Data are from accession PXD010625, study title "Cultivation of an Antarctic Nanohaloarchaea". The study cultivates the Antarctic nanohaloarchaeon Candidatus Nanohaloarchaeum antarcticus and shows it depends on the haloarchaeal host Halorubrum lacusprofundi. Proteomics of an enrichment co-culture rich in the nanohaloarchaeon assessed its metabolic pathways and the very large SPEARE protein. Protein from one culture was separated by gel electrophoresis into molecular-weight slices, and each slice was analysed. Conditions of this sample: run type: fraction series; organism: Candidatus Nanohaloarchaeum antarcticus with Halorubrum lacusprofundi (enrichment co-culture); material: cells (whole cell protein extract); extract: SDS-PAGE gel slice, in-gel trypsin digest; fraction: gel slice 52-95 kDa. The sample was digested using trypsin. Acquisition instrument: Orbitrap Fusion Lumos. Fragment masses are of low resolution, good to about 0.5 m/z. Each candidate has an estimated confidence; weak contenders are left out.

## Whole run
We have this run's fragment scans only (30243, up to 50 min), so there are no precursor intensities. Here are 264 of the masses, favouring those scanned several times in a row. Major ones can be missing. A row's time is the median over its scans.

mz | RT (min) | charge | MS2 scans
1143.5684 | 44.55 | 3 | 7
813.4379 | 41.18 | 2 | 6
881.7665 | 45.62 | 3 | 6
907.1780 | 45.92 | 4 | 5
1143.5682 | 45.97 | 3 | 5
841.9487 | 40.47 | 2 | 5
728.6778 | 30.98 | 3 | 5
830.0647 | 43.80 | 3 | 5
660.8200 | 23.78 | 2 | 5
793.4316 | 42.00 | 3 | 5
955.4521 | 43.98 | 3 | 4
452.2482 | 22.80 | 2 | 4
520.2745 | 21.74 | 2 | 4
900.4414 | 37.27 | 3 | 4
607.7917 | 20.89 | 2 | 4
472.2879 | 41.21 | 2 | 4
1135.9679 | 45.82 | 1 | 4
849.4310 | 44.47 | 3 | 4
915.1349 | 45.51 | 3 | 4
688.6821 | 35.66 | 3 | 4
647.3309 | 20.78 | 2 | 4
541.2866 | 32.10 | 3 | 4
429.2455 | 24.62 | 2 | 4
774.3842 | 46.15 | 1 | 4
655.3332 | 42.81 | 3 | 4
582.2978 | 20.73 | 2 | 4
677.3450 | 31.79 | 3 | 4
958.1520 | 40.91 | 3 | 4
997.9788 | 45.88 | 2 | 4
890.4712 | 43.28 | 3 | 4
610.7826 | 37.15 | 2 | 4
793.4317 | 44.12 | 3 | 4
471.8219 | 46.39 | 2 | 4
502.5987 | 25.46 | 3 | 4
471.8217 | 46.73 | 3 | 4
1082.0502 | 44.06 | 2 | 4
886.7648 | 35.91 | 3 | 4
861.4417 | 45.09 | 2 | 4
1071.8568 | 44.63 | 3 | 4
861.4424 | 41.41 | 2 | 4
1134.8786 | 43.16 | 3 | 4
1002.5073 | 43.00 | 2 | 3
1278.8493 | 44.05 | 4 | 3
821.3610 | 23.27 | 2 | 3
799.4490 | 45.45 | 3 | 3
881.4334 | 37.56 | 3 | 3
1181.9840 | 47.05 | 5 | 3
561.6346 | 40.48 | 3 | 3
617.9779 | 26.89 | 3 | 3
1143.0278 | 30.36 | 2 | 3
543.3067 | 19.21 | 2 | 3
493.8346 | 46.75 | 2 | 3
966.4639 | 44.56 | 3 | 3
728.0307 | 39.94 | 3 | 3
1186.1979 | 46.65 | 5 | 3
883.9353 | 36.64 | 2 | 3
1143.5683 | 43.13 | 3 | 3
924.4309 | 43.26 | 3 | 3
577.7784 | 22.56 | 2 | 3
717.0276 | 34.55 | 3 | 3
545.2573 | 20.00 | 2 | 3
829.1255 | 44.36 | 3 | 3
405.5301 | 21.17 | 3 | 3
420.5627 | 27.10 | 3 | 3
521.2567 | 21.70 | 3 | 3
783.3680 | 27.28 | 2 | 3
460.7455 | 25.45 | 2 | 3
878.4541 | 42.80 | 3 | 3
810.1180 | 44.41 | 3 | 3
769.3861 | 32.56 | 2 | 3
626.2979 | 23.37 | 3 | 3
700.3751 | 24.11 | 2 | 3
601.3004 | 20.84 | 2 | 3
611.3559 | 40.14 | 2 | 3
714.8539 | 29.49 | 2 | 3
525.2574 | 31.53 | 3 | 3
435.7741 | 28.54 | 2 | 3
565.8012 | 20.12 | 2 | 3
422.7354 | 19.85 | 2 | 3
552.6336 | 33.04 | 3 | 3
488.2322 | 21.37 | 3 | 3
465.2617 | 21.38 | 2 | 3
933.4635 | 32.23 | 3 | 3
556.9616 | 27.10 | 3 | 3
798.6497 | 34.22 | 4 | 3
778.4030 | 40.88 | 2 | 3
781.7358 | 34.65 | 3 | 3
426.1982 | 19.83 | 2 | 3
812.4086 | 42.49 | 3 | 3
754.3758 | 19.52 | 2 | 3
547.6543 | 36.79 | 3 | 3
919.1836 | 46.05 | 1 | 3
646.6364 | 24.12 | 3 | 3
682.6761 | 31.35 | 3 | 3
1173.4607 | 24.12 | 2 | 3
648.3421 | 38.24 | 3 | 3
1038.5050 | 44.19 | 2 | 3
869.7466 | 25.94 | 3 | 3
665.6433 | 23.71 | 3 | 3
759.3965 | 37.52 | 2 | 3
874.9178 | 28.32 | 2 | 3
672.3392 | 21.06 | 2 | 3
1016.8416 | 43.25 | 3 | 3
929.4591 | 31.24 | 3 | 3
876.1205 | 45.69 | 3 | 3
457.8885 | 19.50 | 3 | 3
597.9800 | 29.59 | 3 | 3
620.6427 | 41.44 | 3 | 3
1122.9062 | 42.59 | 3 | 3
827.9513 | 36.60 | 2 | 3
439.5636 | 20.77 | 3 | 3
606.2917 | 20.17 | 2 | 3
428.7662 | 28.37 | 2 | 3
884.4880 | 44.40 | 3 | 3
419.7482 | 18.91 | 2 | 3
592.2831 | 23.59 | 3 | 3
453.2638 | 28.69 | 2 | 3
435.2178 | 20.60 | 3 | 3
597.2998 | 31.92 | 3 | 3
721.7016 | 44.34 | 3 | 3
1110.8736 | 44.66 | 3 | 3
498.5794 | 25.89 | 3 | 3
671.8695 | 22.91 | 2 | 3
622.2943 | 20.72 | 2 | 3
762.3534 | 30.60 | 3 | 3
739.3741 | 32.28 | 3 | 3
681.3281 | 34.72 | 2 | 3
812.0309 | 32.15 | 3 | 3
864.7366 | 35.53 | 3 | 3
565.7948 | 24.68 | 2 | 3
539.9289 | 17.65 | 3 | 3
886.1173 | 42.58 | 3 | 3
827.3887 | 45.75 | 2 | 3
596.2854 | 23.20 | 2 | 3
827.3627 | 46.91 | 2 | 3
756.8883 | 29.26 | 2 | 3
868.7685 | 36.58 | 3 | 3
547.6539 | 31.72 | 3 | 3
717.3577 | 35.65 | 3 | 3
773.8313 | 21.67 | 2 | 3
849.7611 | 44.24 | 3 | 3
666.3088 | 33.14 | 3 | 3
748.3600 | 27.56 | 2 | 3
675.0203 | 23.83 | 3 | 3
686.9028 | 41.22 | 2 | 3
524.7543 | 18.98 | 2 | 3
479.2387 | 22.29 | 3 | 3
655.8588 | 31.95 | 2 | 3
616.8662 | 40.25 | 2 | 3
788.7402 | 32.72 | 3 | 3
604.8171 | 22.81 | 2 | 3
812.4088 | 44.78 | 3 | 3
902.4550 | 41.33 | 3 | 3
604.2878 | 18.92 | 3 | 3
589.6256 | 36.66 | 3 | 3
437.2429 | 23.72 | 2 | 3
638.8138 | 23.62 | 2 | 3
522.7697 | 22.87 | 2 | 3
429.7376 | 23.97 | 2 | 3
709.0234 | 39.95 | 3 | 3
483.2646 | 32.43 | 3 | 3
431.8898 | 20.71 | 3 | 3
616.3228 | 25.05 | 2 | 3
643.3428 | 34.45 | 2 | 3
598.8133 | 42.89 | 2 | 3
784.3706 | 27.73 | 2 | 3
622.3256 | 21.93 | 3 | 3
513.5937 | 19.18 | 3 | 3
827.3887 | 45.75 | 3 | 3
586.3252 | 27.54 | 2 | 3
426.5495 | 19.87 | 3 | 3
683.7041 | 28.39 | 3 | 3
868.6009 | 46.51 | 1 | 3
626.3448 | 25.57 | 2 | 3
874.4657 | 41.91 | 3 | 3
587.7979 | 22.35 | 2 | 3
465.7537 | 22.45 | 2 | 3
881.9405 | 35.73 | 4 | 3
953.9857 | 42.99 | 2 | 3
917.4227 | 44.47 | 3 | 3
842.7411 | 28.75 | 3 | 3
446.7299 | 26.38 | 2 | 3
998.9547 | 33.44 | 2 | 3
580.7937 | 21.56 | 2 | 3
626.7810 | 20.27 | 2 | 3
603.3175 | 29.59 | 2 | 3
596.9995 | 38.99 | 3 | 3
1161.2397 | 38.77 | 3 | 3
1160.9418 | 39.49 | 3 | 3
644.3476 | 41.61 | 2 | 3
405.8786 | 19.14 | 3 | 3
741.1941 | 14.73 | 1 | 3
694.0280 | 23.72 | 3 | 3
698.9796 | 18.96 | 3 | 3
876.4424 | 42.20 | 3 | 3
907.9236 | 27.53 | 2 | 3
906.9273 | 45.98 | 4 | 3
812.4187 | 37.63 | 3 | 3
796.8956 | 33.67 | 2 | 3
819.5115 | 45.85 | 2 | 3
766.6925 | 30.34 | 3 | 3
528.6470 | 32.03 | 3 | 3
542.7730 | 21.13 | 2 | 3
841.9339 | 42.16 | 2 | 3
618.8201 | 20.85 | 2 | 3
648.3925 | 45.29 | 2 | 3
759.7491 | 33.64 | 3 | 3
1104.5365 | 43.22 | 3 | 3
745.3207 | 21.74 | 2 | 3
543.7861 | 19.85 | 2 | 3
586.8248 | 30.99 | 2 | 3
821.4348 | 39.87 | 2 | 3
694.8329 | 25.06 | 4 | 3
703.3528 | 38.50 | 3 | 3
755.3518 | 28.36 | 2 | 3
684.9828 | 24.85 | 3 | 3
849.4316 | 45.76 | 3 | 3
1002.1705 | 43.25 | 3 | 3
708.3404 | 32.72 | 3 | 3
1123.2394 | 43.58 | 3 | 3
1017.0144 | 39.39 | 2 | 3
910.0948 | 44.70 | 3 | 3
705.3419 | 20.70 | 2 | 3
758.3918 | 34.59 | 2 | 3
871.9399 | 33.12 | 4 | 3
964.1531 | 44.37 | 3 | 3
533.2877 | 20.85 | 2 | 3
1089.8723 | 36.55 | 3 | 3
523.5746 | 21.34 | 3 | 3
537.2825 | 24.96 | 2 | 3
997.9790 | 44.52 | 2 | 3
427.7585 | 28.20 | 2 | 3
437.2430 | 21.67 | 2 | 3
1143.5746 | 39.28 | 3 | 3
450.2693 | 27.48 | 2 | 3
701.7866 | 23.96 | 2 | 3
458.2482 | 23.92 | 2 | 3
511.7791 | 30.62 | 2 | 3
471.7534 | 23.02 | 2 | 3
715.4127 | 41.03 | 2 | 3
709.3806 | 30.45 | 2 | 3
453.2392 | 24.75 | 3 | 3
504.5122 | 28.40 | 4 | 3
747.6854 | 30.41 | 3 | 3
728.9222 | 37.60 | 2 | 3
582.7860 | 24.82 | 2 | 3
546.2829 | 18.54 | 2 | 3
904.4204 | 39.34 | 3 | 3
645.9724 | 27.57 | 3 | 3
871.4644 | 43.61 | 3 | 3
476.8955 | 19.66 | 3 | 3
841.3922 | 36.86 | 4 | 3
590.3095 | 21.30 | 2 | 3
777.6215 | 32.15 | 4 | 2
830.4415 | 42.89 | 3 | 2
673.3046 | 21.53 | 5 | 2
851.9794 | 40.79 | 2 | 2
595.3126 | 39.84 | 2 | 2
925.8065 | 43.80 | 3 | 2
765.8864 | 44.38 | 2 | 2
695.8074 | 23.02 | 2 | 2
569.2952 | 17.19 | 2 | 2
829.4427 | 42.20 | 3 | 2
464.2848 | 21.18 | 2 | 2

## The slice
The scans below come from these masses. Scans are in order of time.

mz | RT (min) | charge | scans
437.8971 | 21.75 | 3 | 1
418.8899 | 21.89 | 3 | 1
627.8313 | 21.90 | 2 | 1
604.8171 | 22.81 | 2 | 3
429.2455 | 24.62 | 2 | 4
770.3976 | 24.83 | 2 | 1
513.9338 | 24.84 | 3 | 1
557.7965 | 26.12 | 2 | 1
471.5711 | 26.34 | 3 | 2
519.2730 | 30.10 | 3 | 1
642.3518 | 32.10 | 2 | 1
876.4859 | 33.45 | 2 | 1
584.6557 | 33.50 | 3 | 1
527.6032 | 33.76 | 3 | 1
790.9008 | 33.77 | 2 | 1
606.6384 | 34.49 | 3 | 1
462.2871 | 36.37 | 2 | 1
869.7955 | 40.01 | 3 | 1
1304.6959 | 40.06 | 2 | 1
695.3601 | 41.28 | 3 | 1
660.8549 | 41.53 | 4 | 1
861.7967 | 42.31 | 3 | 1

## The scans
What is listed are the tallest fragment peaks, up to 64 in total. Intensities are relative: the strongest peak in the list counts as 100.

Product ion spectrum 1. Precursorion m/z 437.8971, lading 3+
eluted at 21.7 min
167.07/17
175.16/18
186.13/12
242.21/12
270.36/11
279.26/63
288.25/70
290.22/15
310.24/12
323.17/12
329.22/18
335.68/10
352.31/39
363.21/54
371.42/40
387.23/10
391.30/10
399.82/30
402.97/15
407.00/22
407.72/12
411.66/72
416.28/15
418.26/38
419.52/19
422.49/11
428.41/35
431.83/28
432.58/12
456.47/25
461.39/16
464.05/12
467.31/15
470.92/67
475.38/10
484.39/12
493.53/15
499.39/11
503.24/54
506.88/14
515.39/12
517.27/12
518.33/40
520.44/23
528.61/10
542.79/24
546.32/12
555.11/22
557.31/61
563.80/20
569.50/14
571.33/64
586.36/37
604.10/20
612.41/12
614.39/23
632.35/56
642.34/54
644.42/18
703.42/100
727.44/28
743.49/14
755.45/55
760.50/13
Potential peptides:
- ARVEDALH[Carbamidomethyl]STR (prob. 0.90)
Ion assignments:
* 175.16 = y1
* 363.21 = y3
* 557.31 = y4
* 279.26 = y4++
* 335.68 = y5++
* 371.42 = y6++
* 493.53 = y8++
* 542.79 = y9++
* 571.33 = b5
* 642.34 = b6
* 755.45 = b7
* 475.38 = b8++
* 569.50 = b10++
* 310.24 = b3-NH3

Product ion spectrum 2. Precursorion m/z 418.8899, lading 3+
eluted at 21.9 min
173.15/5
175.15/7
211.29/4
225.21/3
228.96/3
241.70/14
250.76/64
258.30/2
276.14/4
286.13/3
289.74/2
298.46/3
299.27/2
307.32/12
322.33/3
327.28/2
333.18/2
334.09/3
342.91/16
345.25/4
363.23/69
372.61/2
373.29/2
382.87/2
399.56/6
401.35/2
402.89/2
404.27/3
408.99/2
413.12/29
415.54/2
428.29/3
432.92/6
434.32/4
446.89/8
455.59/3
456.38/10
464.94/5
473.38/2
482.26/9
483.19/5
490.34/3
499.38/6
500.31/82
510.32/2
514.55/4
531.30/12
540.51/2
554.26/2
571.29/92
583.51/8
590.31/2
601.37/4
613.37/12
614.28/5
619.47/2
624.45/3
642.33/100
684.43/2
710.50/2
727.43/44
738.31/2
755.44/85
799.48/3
Relative to scan 1, this peptide measures about 57.02 Da lighter. Recurring here: that scan's b5, b6, b7, y1 and y3. Moved by the same mass, divided by the ion's charge: scan 1's b8++ to 446.89, y4 to 500.31, y4++ to 250.76, y5++ to 307.32, y6++ to 342.91.
Potential peptides:
- ARVEDALHSTR (prob. 0.99)
Ion assignments:
* 175.15 = y1
* 276.14 = y2
* 363.23 = y3
* 500.31 = y4
* 250.76 = y4++
* 613.37 = y5
* 307.32 = y5++
* 684.43 = y6
* 342.91 = y6++
* 799.48 = y7
* 327.28 = b3
* 456.38 = b4
* 571.29 = b5
* 286.13 = b5++
* 642.33 = b6
* 755.44 = b7
* 446.89 = b8++
* 345.25 = y3-H2O
* 482.26 = y4-H2O
* 738.31 = b7-NH3
* 413.12 = p-H2O+++
* 614.28 = y5 isotope

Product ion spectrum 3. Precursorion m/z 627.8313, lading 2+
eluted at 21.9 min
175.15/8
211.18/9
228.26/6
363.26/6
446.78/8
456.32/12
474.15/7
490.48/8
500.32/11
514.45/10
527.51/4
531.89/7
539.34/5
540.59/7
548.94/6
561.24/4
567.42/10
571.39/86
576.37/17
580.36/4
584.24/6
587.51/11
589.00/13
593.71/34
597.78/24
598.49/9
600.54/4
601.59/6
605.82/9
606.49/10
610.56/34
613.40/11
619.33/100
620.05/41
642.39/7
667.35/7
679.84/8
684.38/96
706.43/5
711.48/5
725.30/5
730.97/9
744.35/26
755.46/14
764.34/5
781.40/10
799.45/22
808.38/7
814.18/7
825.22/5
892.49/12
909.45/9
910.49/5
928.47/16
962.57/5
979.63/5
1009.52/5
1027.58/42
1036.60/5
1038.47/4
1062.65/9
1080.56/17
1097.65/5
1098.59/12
The same neutral mass as scan 2, in a different charge state and at about the same time. Shared peaks include scan 2's b7, b8++, y1, y3, y4, y5, y6 and y7.
Potential peptides:
- ARVEDALHSTR (prob. 0.99)
Ion assignments:
* 175.15 = y1
* 363.26 = y3
* 500.32 = y4
* 613.40 = y5
* 684.38 = y6
* 799.45 = y7
* 928.47 = y8
* 1027.58 = y9
* 514.45 = y9++
* 228.26 = b2
* 456.32 = b4
* 571.39 = b5
* 642.39 = b6
* 755.46 = b7
* 892.49 = b8
* 446.78 = b8++
* 979.63 = b9
* 490.48 = b9++
* 1080.56 = b10
* 667.35 = y6-NH3
* 781.40 = y7-H2O
* 1009.52 = y9-H2O
* 211.18 = b2-NH3
* 962.57 = b9-NH3
* 1062.65 = b10-H2O

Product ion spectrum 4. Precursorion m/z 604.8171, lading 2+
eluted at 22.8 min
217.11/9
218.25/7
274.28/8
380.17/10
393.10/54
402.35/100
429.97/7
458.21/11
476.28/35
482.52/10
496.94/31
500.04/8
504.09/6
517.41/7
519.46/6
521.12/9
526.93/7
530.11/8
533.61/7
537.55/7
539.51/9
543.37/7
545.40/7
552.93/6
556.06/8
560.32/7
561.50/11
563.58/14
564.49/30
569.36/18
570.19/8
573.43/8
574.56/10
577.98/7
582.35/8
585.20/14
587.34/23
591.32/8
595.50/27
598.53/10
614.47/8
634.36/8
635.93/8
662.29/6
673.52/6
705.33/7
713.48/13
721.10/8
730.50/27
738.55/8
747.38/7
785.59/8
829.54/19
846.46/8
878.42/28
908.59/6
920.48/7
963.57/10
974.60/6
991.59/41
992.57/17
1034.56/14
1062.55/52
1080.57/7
Potential peptides:
- SEYVGRGELAK (prob. 0.99)
Ion assignments:
* 517.41 = y5
* 673.52 = y6
* 730.50 = y7
* 829.54 = y8
* 992.57 = y9
* 496.94 = y9++
* 561.50 = y10++
* 217.11 = b2
* 380.17 = b3
* 878.42 = b8
* 991.59 = b9
* 1062.55 = b10
* 713.48 = y7-NH3
* 1034.56 = a10

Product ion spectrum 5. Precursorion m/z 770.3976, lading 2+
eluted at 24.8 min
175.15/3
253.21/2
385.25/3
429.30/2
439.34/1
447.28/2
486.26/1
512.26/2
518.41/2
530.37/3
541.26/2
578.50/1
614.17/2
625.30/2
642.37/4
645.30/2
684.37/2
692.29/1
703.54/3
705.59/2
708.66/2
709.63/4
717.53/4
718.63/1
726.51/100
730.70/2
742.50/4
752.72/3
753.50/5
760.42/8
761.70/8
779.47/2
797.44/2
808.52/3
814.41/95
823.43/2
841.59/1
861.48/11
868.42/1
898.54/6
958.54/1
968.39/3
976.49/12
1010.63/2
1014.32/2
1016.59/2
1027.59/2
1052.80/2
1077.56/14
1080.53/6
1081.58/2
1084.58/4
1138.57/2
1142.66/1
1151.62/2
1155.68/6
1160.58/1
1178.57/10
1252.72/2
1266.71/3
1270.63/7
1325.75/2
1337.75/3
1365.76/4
Potential peptides:
- LRDAGEGDPGLGQVR (prob. 0.99)
Ion assignments:
* 175.15 = y1
* 726.51 = y7
* 898.54 = y9
* 1084.58 = y11
* 1155.68 = y12
* 1270.63 = y13
* 642.37 = b6
* 814.41 = b8
* 968.39 = b10
* 1266.71 = b13
* 1365.76 = b14
* 253.21 = b2-NH3
* 797.44 = b8-NH3
* 1337.75 = a14

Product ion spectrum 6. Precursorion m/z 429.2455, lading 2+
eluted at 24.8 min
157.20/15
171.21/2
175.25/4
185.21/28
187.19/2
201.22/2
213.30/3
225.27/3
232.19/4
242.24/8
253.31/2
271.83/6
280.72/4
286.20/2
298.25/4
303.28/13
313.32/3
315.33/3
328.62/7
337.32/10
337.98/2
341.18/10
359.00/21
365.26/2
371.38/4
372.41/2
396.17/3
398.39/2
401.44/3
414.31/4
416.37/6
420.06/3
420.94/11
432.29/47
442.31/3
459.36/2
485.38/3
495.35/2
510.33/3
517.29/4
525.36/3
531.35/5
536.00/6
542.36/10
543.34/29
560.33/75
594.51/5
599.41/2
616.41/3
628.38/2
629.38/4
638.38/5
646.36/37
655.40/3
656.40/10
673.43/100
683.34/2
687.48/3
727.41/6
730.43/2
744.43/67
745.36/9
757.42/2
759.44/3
Potential peptides:
- LALQEAGR (prob. 0.99)
Ion assignments:
* 175.25 = y1
* 232.19 = y2
* 303.28 = y3
* 432.29 = y4
* 560.33 = y5
* 673.43 = y6
* 337.32 = y6++
* 744.43 = y7
* 185.21 = b2
* 298.25 = b3
* 683.34 = b7
* 286.20 = y3-NH3
* 414.31 = y4-H2O
* 542.36 = y5-H2O
* 543.34 = y5-NH3
* 656.40 = y6-NH3
* 727.41 = y7-NH3
* 157.20 = a2 or y1-H2O
* 745.36 = y7 isotope

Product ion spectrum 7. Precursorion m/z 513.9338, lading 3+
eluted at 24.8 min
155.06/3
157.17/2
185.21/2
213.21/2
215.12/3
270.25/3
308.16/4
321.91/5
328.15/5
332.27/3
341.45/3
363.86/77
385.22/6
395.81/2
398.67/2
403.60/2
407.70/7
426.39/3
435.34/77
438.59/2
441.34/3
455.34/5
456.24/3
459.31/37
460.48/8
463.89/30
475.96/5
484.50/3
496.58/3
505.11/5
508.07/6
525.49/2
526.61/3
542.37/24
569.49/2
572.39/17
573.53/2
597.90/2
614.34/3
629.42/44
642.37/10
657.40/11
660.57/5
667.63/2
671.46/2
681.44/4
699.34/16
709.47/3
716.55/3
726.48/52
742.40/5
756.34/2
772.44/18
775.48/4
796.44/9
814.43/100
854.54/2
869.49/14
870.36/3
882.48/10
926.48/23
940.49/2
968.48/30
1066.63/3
Same neutral mass as scan 5, at another charge and at about the same time. Recurring here: that scan's b6, b8, b10 and y7.
Potential peptides:
- LRDAGEGDPGLGQVR (prob. 0.99)
Ion assignments:
* 459.31 = y4
* 572.39 = y5
* 629.42 = y6
* 726.48 = y7
* 363.86 = y7++
* 270.25 = b2
* 642.37 = b6
* 699.34 = b7
* 814.43 = b8
* 407.70 = b8++
* 968.48 = b10
* 157.17 = y1-H2O
* 709.47 = y7-NH3
* 796.44 = b8-H2O
* 614.34 = a6
* 460.48 = y4 isotope
* 573.53 = y5 isotope

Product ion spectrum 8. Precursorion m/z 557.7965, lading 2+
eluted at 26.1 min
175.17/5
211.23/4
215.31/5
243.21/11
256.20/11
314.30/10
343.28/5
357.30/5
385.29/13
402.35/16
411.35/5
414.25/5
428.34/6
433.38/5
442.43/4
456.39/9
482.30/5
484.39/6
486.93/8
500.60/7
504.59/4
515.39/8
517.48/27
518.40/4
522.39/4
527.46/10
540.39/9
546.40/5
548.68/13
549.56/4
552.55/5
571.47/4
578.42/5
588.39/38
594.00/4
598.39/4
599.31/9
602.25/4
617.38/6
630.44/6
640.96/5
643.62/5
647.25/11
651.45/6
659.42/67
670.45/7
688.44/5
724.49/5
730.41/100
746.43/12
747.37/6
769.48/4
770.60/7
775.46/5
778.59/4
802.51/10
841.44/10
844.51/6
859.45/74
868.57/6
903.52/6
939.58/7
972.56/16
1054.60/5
Potential peptides:
- AALEAAADGVAR (prob. 0.99)
Ion assignments:
* 175.17 = y1
* 402.35 = y4
* 517.48 = y5
* 588.39 = y6
* 659.42 = y7
* 730.41 = y8
* 859.45 = y9
* 972.56 = y10
* 486.93 = y10++
* 522.39 = y11++
* 256.20 = b3
* 385.29 = b4
* 456.39 = b5
* 527.46 = b6
* 598.39 = b7
* 357.30 = a4
* 428.34 = a5
* 841.44 = y9-H2O or a10
* 548.68 = p-H2O++
* 518.40 = y5 isotope

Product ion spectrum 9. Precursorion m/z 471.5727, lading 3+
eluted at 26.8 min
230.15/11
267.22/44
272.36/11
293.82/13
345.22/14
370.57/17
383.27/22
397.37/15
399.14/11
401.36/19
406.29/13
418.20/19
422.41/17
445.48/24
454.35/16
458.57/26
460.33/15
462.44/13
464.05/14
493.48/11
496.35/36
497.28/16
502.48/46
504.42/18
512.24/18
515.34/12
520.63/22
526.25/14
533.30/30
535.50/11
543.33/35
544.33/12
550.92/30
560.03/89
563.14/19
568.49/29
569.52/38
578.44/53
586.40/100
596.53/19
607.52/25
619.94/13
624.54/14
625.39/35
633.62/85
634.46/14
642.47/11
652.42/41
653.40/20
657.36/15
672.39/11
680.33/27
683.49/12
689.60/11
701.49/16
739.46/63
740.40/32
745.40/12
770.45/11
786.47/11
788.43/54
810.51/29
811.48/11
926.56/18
Potential peptides:
- FFDSKSDPGTLAK (prob. 0.99)
Ion assignments:
* 586.40 = y6
* 293.82 = y6++
* 701.49 = y7
* 788.43 = y8
* 502.48 = y10++
* 560.03 = y11++
* 633.62 = y12++
* 625.39 = b5
* 267.22 = a2

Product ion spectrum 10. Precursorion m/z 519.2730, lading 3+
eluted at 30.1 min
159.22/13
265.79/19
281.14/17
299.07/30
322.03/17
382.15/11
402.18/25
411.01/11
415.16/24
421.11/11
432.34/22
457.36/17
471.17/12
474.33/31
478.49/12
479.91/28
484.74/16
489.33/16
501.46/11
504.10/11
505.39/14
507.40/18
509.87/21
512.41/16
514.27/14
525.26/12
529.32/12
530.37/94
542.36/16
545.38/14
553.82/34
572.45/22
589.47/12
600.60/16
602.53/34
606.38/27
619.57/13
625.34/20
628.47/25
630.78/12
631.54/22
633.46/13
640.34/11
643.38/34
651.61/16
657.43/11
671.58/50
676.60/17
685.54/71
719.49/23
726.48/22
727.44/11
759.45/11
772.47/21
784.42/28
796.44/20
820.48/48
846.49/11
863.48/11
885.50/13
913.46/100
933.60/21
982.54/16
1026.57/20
Potential peptides:
- DAGDRGVLELPTGAGK (prob. 0.90)
Ion assignments:
* 530.37 = y6
* 265.79 = y6++
* 643.38 = y7
* 772.47 = y8
* 885.50 = y9
* 685.54 = y14++
* 784.42 = b8
* 913.46 = b9
* 1026.57 = b10
* 457.36 = b9++ or y14+++

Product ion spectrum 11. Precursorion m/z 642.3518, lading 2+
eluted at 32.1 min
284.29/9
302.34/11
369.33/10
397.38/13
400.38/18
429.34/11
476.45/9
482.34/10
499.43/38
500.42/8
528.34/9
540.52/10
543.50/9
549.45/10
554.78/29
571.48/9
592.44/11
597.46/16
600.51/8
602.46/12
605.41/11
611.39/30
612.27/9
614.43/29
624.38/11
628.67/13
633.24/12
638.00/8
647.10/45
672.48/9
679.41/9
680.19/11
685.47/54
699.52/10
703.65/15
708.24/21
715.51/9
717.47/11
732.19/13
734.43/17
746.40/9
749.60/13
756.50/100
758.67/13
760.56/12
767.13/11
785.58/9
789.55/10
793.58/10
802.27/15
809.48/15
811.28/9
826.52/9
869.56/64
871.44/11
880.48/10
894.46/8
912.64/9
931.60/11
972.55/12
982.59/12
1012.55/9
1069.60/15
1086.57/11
Potential peptides:
- VDSLLAADVPGAR (prob. 0.99)
Ion assignments:
* 400.38 = y4
* 499.43 = y5
* 614.43 = y6
* 685.47 = y7
* 756.50 = y8
* 869.56 = y9
* 982.59 = y10
* 1069.60 = y11
* 302.34 = b3
* 528.34 = b5
* 785.58 = b8
* 482.34 = y5-NH3
* 284.29 = b3-H2O
* 397.38 = b4-H2O

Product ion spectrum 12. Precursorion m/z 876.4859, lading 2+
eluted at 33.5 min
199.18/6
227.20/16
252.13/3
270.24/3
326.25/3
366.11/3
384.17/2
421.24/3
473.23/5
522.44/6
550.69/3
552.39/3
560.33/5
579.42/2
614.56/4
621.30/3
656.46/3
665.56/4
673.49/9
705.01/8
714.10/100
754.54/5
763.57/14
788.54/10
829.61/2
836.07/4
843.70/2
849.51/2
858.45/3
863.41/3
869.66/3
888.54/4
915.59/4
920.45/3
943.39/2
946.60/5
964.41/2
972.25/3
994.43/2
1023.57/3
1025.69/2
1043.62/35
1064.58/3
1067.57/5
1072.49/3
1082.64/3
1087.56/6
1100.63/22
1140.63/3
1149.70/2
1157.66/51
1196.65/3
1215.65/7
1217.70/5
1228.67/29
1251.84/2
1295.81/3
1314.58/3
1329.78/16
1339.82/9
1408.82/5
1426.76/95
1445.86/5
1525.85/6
Potential peptides:
- ILVPTAGGPASDLSGAVAR (prob. 0.99)
Ion assignments:
* 473.23 = y5
* 560.33 = y6
* 673.49 = y7
* 1043.62 = y11
* 522.44 = y11++
* 1100.63 = y12
* 1157.66 = y13
* 579.42 = y13++
* 1228.67 = y14
* 1329.78 = y15
* 665.56 = y15++
* 1426.76 = y16
* 714.10 = y16++
* 1525.85 = y17
* 763.57 = y17++
* 227.20 = b2
* 326.25 = b3
* 858.45 = y9-NH3
* 1025.69 = y11-H2O
* 1082.64 = y12-H2O
* 1140.63 = y13-NH3
* 1408.82 = y16-H2O
* 199.18 = a2
* 1251.84 = a14
* 788.54 = y8 or b9-H2O

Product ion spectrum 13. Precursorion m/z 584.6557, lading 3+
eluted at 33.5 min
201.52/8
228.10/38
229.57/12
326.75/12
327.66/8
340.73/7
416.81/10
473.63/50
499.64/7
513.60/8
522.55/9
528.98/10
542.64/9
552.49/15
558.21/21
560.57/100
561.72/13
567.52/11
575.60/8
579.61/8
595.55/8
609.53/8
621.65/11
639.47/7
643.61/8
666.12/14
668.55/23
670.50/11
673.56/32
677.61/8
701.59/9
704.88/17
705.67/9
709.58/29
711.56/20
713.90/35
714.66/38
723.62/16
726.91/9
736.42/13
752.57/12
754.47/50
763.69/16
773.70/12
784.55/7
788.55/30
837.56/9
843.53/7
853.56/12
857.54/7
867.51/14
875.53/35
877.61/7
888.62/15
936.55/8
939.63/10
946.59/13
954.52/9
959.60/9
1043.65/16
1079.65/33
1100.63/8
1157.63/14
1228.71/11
The same neutral mass as scan 12, at another charge and at about the same time. Recurring here: that scan's y11, y11++, y12, y13, y13++, y14, y16++ and y17++.
Potential peptides:
- ILVPTAGGPASDLSGAVAR (prob. 0.90)
Ion assignments:
* 560.57 = y6
* 673.56 = y7
* 788.55 = y8
* 875.53 = y9
* 946.59 = y10
* 1043.65 = y11
* 522.55 = y11++
* 1100.63 = y12
* 1157.63 = y13
* 579.61 = y13++
* 1228.71 = y14
* 713.90 = y16++
* 763.69 = y17++
* 595.55 = b6
* 709.58 = b8
* 877.61 = b10
* 1079.65 = b12
* 857.54 = y9-H2O
* 567.52 = a6
* 473.63 = y10++ or y5
* 561.72 = y6 isotope

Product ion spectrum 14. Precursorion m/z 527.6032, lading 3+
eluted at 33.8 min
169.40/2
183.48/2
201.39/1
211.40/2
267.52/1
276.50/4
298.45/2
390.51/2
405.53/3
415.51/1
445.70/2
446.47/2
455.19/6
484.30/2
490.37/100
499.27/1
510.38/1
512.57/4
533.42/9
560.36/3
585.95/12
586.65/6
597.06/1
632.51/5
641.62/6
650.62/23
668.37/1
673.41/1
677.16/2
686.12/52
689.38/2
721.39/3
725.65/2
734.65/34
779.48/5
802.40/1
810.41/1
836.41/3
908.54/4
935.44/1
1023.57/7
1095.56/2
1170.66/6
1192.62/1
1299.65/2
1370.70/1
Potential peptides:
- LPAEFDEFVKETR (prob. 0.99)
Ion assignments:
* 533.42 = y4
* 632.51 = y5
* 779.48 = y6
* 390.51 = y6++
* 908.54 = y7
* 1023.57 = y8
* 512.57 = y8++
* 1170.66 = y9
* 585.95 = y9++
* 1299.65 = y10
* 650.62 = y10++
* 1370.70 = y11
* 686.12 = y11++
* 734.65 = y12++
* 490.37 = y12+++
* 673.41 = b6
* 802.40 = b7
* 641.62 = y10-H2O++

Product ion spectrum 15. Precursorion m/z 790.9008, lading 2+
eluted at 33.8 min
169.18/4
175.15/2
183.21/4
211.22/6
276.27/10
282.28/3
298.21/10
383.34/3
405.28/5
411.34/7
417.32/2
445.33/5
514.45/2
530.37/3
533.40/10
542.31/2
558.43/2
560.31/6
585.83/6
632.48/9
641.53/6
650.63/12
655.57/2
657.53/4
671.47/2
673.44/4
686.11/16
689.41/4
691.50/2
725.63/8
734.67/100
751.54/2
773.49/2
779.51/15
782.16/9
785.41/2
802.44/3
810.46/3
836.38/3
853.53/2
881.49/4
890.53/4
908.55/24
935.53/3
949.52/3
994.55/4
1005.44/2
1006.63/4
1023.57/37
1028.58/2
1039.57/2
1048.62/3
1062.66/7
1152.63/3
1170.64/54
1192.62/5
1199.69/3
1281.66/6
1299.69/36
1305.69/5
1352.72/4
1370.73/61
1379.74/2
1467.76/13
The same neutral mass as scan 14, in a different charge state and at about the same time. Recurring here: scan 14's y8, y9, y9++, y10, y10++, y11, y11++ and y12++.
Potential peptides:
- LPAEFDEFVKETR (prob. 0.99)
Ion assignments:
* 175.15 = y1
* 276.27 = y2
* 405.28 = y3
* 533.40 = y4
* 632.48 = y5
* 779.51 = y6
* 908.55 = y7
* 1023.57 = y8
* 1170.64 = y9
* 585.83 = y9++
* 1299.69 = y10
* 650.63 = y10++
* 1370.73 = y11
* 686.11 = y11++
* 1467.76 = y12
* 734.67 = y12++
* 211.22 = b2
* 282.28 = b3
* 411.34 = b4
* 558.43 = b5
* 673.44 = b6
* 802.44 = b7
* 949.52 = b8
* 1048.62 = b9
* 1305.69 = b11
* 890.53 = y7-H2O
* 1006.63 = y8-NH3
* 1152.63 = y9-H2O
* 1281.66 = y10-H2O
* 1352.72 = y11-H2O
* 725.63 = y12-H2O++
* 785.41 = b7-NH3
* 183.21 = a2
* 383.34 = a4
* 530.37 = a5
* 782.16 = p-H2O++

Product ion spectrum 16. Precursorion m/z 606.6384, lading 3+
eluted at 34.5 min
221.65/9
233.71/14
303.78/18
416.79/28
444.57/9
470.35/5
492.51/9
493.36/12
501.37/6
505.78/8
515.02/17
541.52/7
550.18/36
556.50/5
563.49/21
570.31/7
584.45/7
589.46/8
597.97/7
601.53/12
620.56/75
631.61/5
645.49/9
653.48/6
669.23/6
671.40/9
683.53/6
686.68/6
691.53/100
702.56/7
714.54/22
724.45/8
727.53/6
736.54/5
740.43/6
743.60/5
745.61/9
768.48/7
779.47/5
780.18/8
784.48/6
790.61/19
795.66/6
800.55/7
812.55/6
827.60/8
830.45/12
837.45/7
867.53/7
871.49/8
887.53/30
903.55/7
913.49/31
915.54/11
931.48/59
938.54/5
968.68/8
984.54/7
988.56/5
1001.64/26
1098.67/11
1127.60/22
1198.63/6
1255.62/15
Potential peptides:
- FIGEHMDTPVAGFIAGR (prob. 0.99)
Ion assignments:
* 563.49 = y5
* 620.56 = y6
* 691.53 = y7
* 790.61 = y8
* 887.53 = y9
* 444.57 = y9++
* 988.56 = y10
* 686.68 = y13++
* 779.47 = y15++
* 584.45 = b5
* 830.45 = b7
* 931.48 = b8
* 515.02 = b9++
* 1127.60 = b10
* 1198.63 = b11
* 1255.62 = b12
* 812.55 = b7-H2O
* 913.49 = b8-H2O
* 505.78 = b9-H2O++

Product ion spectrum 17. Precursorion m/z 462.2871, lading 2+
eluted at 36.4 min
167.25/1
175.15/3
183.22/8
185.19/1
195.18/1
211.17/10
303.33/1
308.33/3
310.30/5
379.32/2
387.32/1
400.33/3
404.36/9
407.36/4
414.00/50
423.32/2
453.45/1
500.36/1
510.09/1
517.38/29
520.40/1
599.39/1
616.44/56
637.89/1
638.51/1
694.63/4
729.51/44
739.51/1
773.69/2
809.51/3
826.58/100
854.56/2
Potential peptides:
- PPLVLTQR (prob. 0.99)
Ion assignments:
* 175.15 = y1
* 404.36 = y3
* 517.38 = y4
* 616.44 = y5
* 729.51 = y6
* 826.58 = y7
* 414.00 = y7++
* 195.18 = b2
* 308.33 = b3
* 407.36 = b4
* 520.40 = b5
* 809.51 = y7-NH3
* 379.32 = a4

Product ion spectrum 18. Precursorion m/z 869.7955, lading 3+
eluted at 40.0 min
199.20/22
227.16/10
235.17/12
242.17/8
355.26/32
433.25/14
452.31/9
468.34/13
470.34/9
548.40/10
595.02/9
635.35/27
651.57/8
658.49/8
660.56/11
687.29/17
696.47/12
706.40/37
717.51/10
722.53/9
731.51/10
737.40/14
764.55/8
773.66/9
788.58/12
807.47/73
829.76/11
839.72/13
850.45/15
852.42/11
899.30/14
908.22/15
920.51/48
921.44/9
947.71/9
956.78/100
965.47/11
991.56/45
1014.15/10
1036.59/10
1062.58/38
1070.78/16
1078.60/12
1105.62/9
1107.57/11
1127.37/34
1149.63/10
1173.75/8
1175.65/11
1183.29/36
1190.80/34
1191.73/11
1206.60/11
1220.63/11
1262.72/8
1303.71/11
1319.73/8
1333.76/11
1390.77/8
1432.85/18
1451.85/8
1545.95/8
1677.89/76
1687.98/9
Potential peptides:
- LIQLLDPHPEFEIAALTASDASAGK (prob. 0.99)
Ion assignments:
* 433.25 = y5
* 548.40 = y6
* 635.35 = y7
* 706.40 = y8
* 807.47 = y9
* 920.51 = y10
* 991.56 = y11
* 1062.58 = y12
* 1175.65 = y13
* 1451.85 = y15
* 1677.89 = y17
* 839.72 = y17++
* 908.22 = y18++
* 956.78 = y19++
* 1014.15 = y20++
* 1070.78 = y21++
* 1127.37 = y22++
* 227.16 = b2
* 355.26 = b3
* 468.34 = b4
* 696.47 = b6
* 1303.71 = b11
* 1432.85 = b12
* 1545.95 = b13
* 773.66 = b13++
* 1687.98 = b15
* 947.71 = y19-H2O++
* 764.55 = b13-H2O++
* 199.20 = a2
* 921.44 = y10 isotope

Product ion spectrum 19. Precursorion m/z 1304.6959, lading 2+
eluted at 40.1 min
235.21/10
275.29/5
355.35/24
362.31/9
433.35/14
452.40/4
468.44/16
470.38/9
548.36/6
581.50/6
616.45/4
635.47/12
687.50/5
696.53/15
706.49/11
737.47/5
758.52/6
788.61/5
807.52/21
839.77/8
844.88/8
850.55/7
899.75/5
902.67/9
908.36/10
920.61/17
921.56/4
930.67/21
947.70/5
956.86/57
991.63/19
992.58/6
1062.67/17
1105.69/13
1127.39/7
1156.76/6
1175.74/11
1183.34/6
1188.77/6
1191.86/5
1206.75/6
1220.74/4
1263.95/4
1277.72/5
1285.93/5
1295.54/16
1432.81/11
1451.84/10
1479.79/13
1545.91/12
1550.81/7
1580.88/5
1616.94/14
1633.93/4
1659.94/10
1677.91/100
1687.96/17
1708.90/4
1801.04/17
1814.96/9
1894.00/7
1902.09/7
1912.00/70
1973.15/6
Potential peptides:
- LIQLLDPHPEFEIAALTASDASAGK as its M+1 isotope (prob. 0.90)
Ion assignments:
* 275.29 = y3
* 362.31 = y4
* 433.35 = y5
* 548.36 = y6
* 635.47 = y7
* 706.49 = y8
* 807.52 = y9
* 920.61 = y10
* 991.63 = y11
* 1062.67 = y12
* 1175.74 = y13
* 1451.84 = y15
* 1580.88 = y16
* 1677.91 = y17
* 839.77 = y17++
* 1814.96 = y18
* 908.36 = y18++
* 1912.00 = y19
* 956.86 = y19++
* 1127.39 = y22++
* 355.35 = b3
* 468.44 = b4
* 581.50 = b5
* 696.53 = b6
* 930.67 = b8
* 1156.76 = b10
* 1432.81 = b12
* 1545.91 = b13
* 1616.94 = b14
* 1687.96 = b15
* 1801.04 = b16
* 1902.09 = b17
* 1973.15 = b18
* 1659.94 = y17-H2O
* 1894.00 = y19-H2O
* 947.70 = y19-H2O++
* 1285.93 = b11-H2O
* 902.67 = a8
* 1295.54 = p-H2O++
* 921.56 = y10 isotope
* 992.58 = y11 isotope

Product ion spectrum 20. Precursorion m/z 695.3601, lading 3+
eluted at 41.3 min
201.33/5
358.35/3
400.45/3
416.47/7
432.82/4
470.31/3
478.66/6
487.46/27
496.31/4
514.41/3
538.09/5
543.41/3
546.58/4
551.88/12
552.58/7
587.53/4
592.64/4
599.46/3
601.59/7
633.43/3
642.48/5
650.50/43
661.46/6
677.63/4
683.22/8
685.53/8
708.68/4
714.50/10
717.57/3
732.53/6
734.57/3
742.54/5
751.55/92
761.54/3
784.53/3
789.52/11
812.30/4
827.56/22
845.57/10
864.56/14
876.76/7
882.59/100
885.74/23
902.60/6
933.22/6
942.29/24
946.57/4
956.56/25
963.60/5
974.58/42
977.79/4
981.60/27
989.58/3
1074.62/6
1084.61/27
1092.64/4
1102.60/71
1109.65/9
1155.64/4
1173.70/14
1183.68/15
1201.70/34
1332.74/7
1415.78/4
Potential peptides:
- EAIFRDLEQVMTYAQLR as its M+1 isotope (prob. 0.99)
Ion assignments:
* 416.47 = y3
* 487.46 = y4
* 650.50 = y5
* 751.55 = y6
* 882.59 = y7
* 981.60 = y8
* 1109.65 = y9
* 885.74 = y14++
* 942.29 = y15++
* 977.79 = y16++
* 732.53 = b6
* 845.57 = b7
* 974.58 = b8
* 1102.60 = b9
* 551.88 = b9++
* 1201.70 = b10
* 601.59 = b10++
* 1332.74 = b11
* 717.57 = b12++
* 470.31 = y4-NH3
* 633.43 = y5-NH3
* 864.56 = y7-H2O
* 963.60 = y8-H2O
* 1092.64 = y9-NH3
* 599.46 = b5-H2O
* 714.50 = b6-H2O
* 827.56 = b7-H2O
* 956.56 = b8-H2O
* 1084.61 = b9-H2O
* 1183.68 = b10-H2O
* 1415.78 = b12-H2O
* 1173.70 = a10

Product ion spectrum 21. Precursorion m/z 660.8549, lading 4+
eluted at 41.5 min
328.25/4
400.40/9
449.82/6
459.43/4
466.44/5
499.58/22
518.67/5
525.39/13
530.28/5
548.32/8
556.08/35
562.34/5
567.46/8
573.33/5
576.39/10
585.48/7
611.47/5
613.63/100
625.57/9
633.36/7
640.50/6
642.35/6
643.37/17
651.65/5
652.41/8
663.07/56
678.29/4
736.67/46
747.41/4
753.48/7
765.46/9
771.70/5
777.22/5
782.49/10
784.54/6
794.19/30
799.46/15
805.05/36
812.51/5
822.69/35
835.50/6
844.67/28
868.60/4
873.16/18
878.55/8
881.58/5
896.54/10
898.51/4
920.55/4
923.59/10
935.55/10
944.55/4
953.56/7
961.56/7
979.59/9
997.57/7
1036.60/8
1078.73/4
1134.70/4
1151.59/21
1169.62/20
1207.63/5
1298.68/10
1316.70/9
Potential peptides: none found

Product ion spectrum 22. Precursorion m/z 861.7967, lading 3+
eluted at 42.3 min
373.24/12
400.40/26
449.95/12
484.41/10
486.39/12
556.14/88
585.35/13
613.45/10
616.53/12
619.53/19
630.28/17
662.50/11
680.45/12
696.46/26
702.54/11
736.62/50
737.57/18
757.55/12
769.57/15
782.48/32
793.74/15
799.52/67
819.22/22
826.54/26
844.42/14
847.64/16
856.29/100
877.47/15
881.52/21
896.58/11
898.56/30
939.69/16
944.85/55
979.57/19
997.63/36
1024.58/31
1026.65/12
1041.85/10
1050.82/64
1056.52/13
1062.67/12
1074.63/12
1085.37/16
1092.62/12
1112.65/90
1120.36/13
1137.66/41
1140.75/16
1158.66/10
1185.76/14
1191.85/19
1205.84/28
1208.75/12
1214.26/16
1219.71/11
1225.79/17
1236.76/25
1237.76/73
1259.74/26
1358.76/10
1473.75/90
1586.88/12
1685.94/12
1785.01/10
Potential peptides:
- EVVRPDSLTDFVDLVVPELRER (prob. 0.99)
Ion assignments:
* 702.54 = y5
* 799.52 = y6
* 400.40 = y6++
* 898.56 = y7
* 449.95 = y7++
* 556.14 = y9++
* 1225.79 = y10
* 613.45 = y10++
* 736.62 = y12++
* 844.42 = y14++
* 944.85 = y16++
* 1050.82 = y18++
* 819.22 = y21+++
* 484.41 = b4
* 696.46 = b6
* 896.58 = b8
* 1112.65 = b10
* 1259.74 = b11
* 1358.76 = b12
* 1473.75 = b13
* 1685.94 = b15
* 1785.01 = b16
* 1062.67 = b19++
* 1140.75 = b20++
* 782.48 = y6-NH3
* 881.52 = y7-NH3
* 1208.75 = y10-NH3
* 1041.85 = y18-H2O++
* 630.28 = b11++ or y16+++
* 979.57 = b9-H2O or y8-H2O
* 997.63 = y8 or b9
* 1586.88 = y13 or b14

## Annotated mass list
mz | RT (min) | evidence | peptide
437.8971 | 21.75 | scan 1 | ARVEDALH[Carbamidomethyl]STR
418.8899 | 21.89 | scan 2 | ARVEDALHSTR
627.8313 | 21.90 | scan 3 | ARVEDALHSTR
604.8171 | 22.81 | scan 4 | SEYVGRGELAK
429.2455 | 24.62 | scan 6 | LALQEAGR
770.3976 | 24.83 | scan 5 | LRDAGEGDPGLGQVR
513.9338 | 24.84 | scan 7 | LRDAGEGDPGLGQVR
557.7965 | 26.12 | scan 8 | AALEAAADGVAR
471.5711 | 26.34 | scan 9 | FFDSKSDPGTLAK
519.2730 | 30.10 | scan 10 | DAGDRGVLELPTGAGK
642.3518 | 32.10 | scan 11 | VDSLLAADVPGAR
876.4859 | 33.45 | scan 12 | ILVPTAGGPASDLSGAVAR
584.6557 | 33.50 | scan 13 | ILVPTAGGPASDLSGAVAR
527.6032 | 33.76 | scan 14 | LPAEFDEFVKETR
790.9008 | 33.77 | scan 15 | LPAEFDEFVKETR
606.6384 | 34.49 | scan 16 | FIGEHMDTPVAGFIAGR
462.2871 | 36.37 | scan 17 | PPLVLTQR
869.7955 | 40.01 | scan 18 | LIQLLDPHPEFEIAALTASDASAGK
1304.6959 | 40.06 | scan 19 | LIQLLDPHPEFEIAALTASDASAGK as its M+1 isotope
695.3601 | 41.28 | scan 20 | EAIFRDLEQVMTYAQLR as its M+1 isotope
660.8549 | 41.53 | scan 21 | unassigned
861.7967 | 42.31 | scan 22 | EVVRPDSLTDFVDLVVPELRER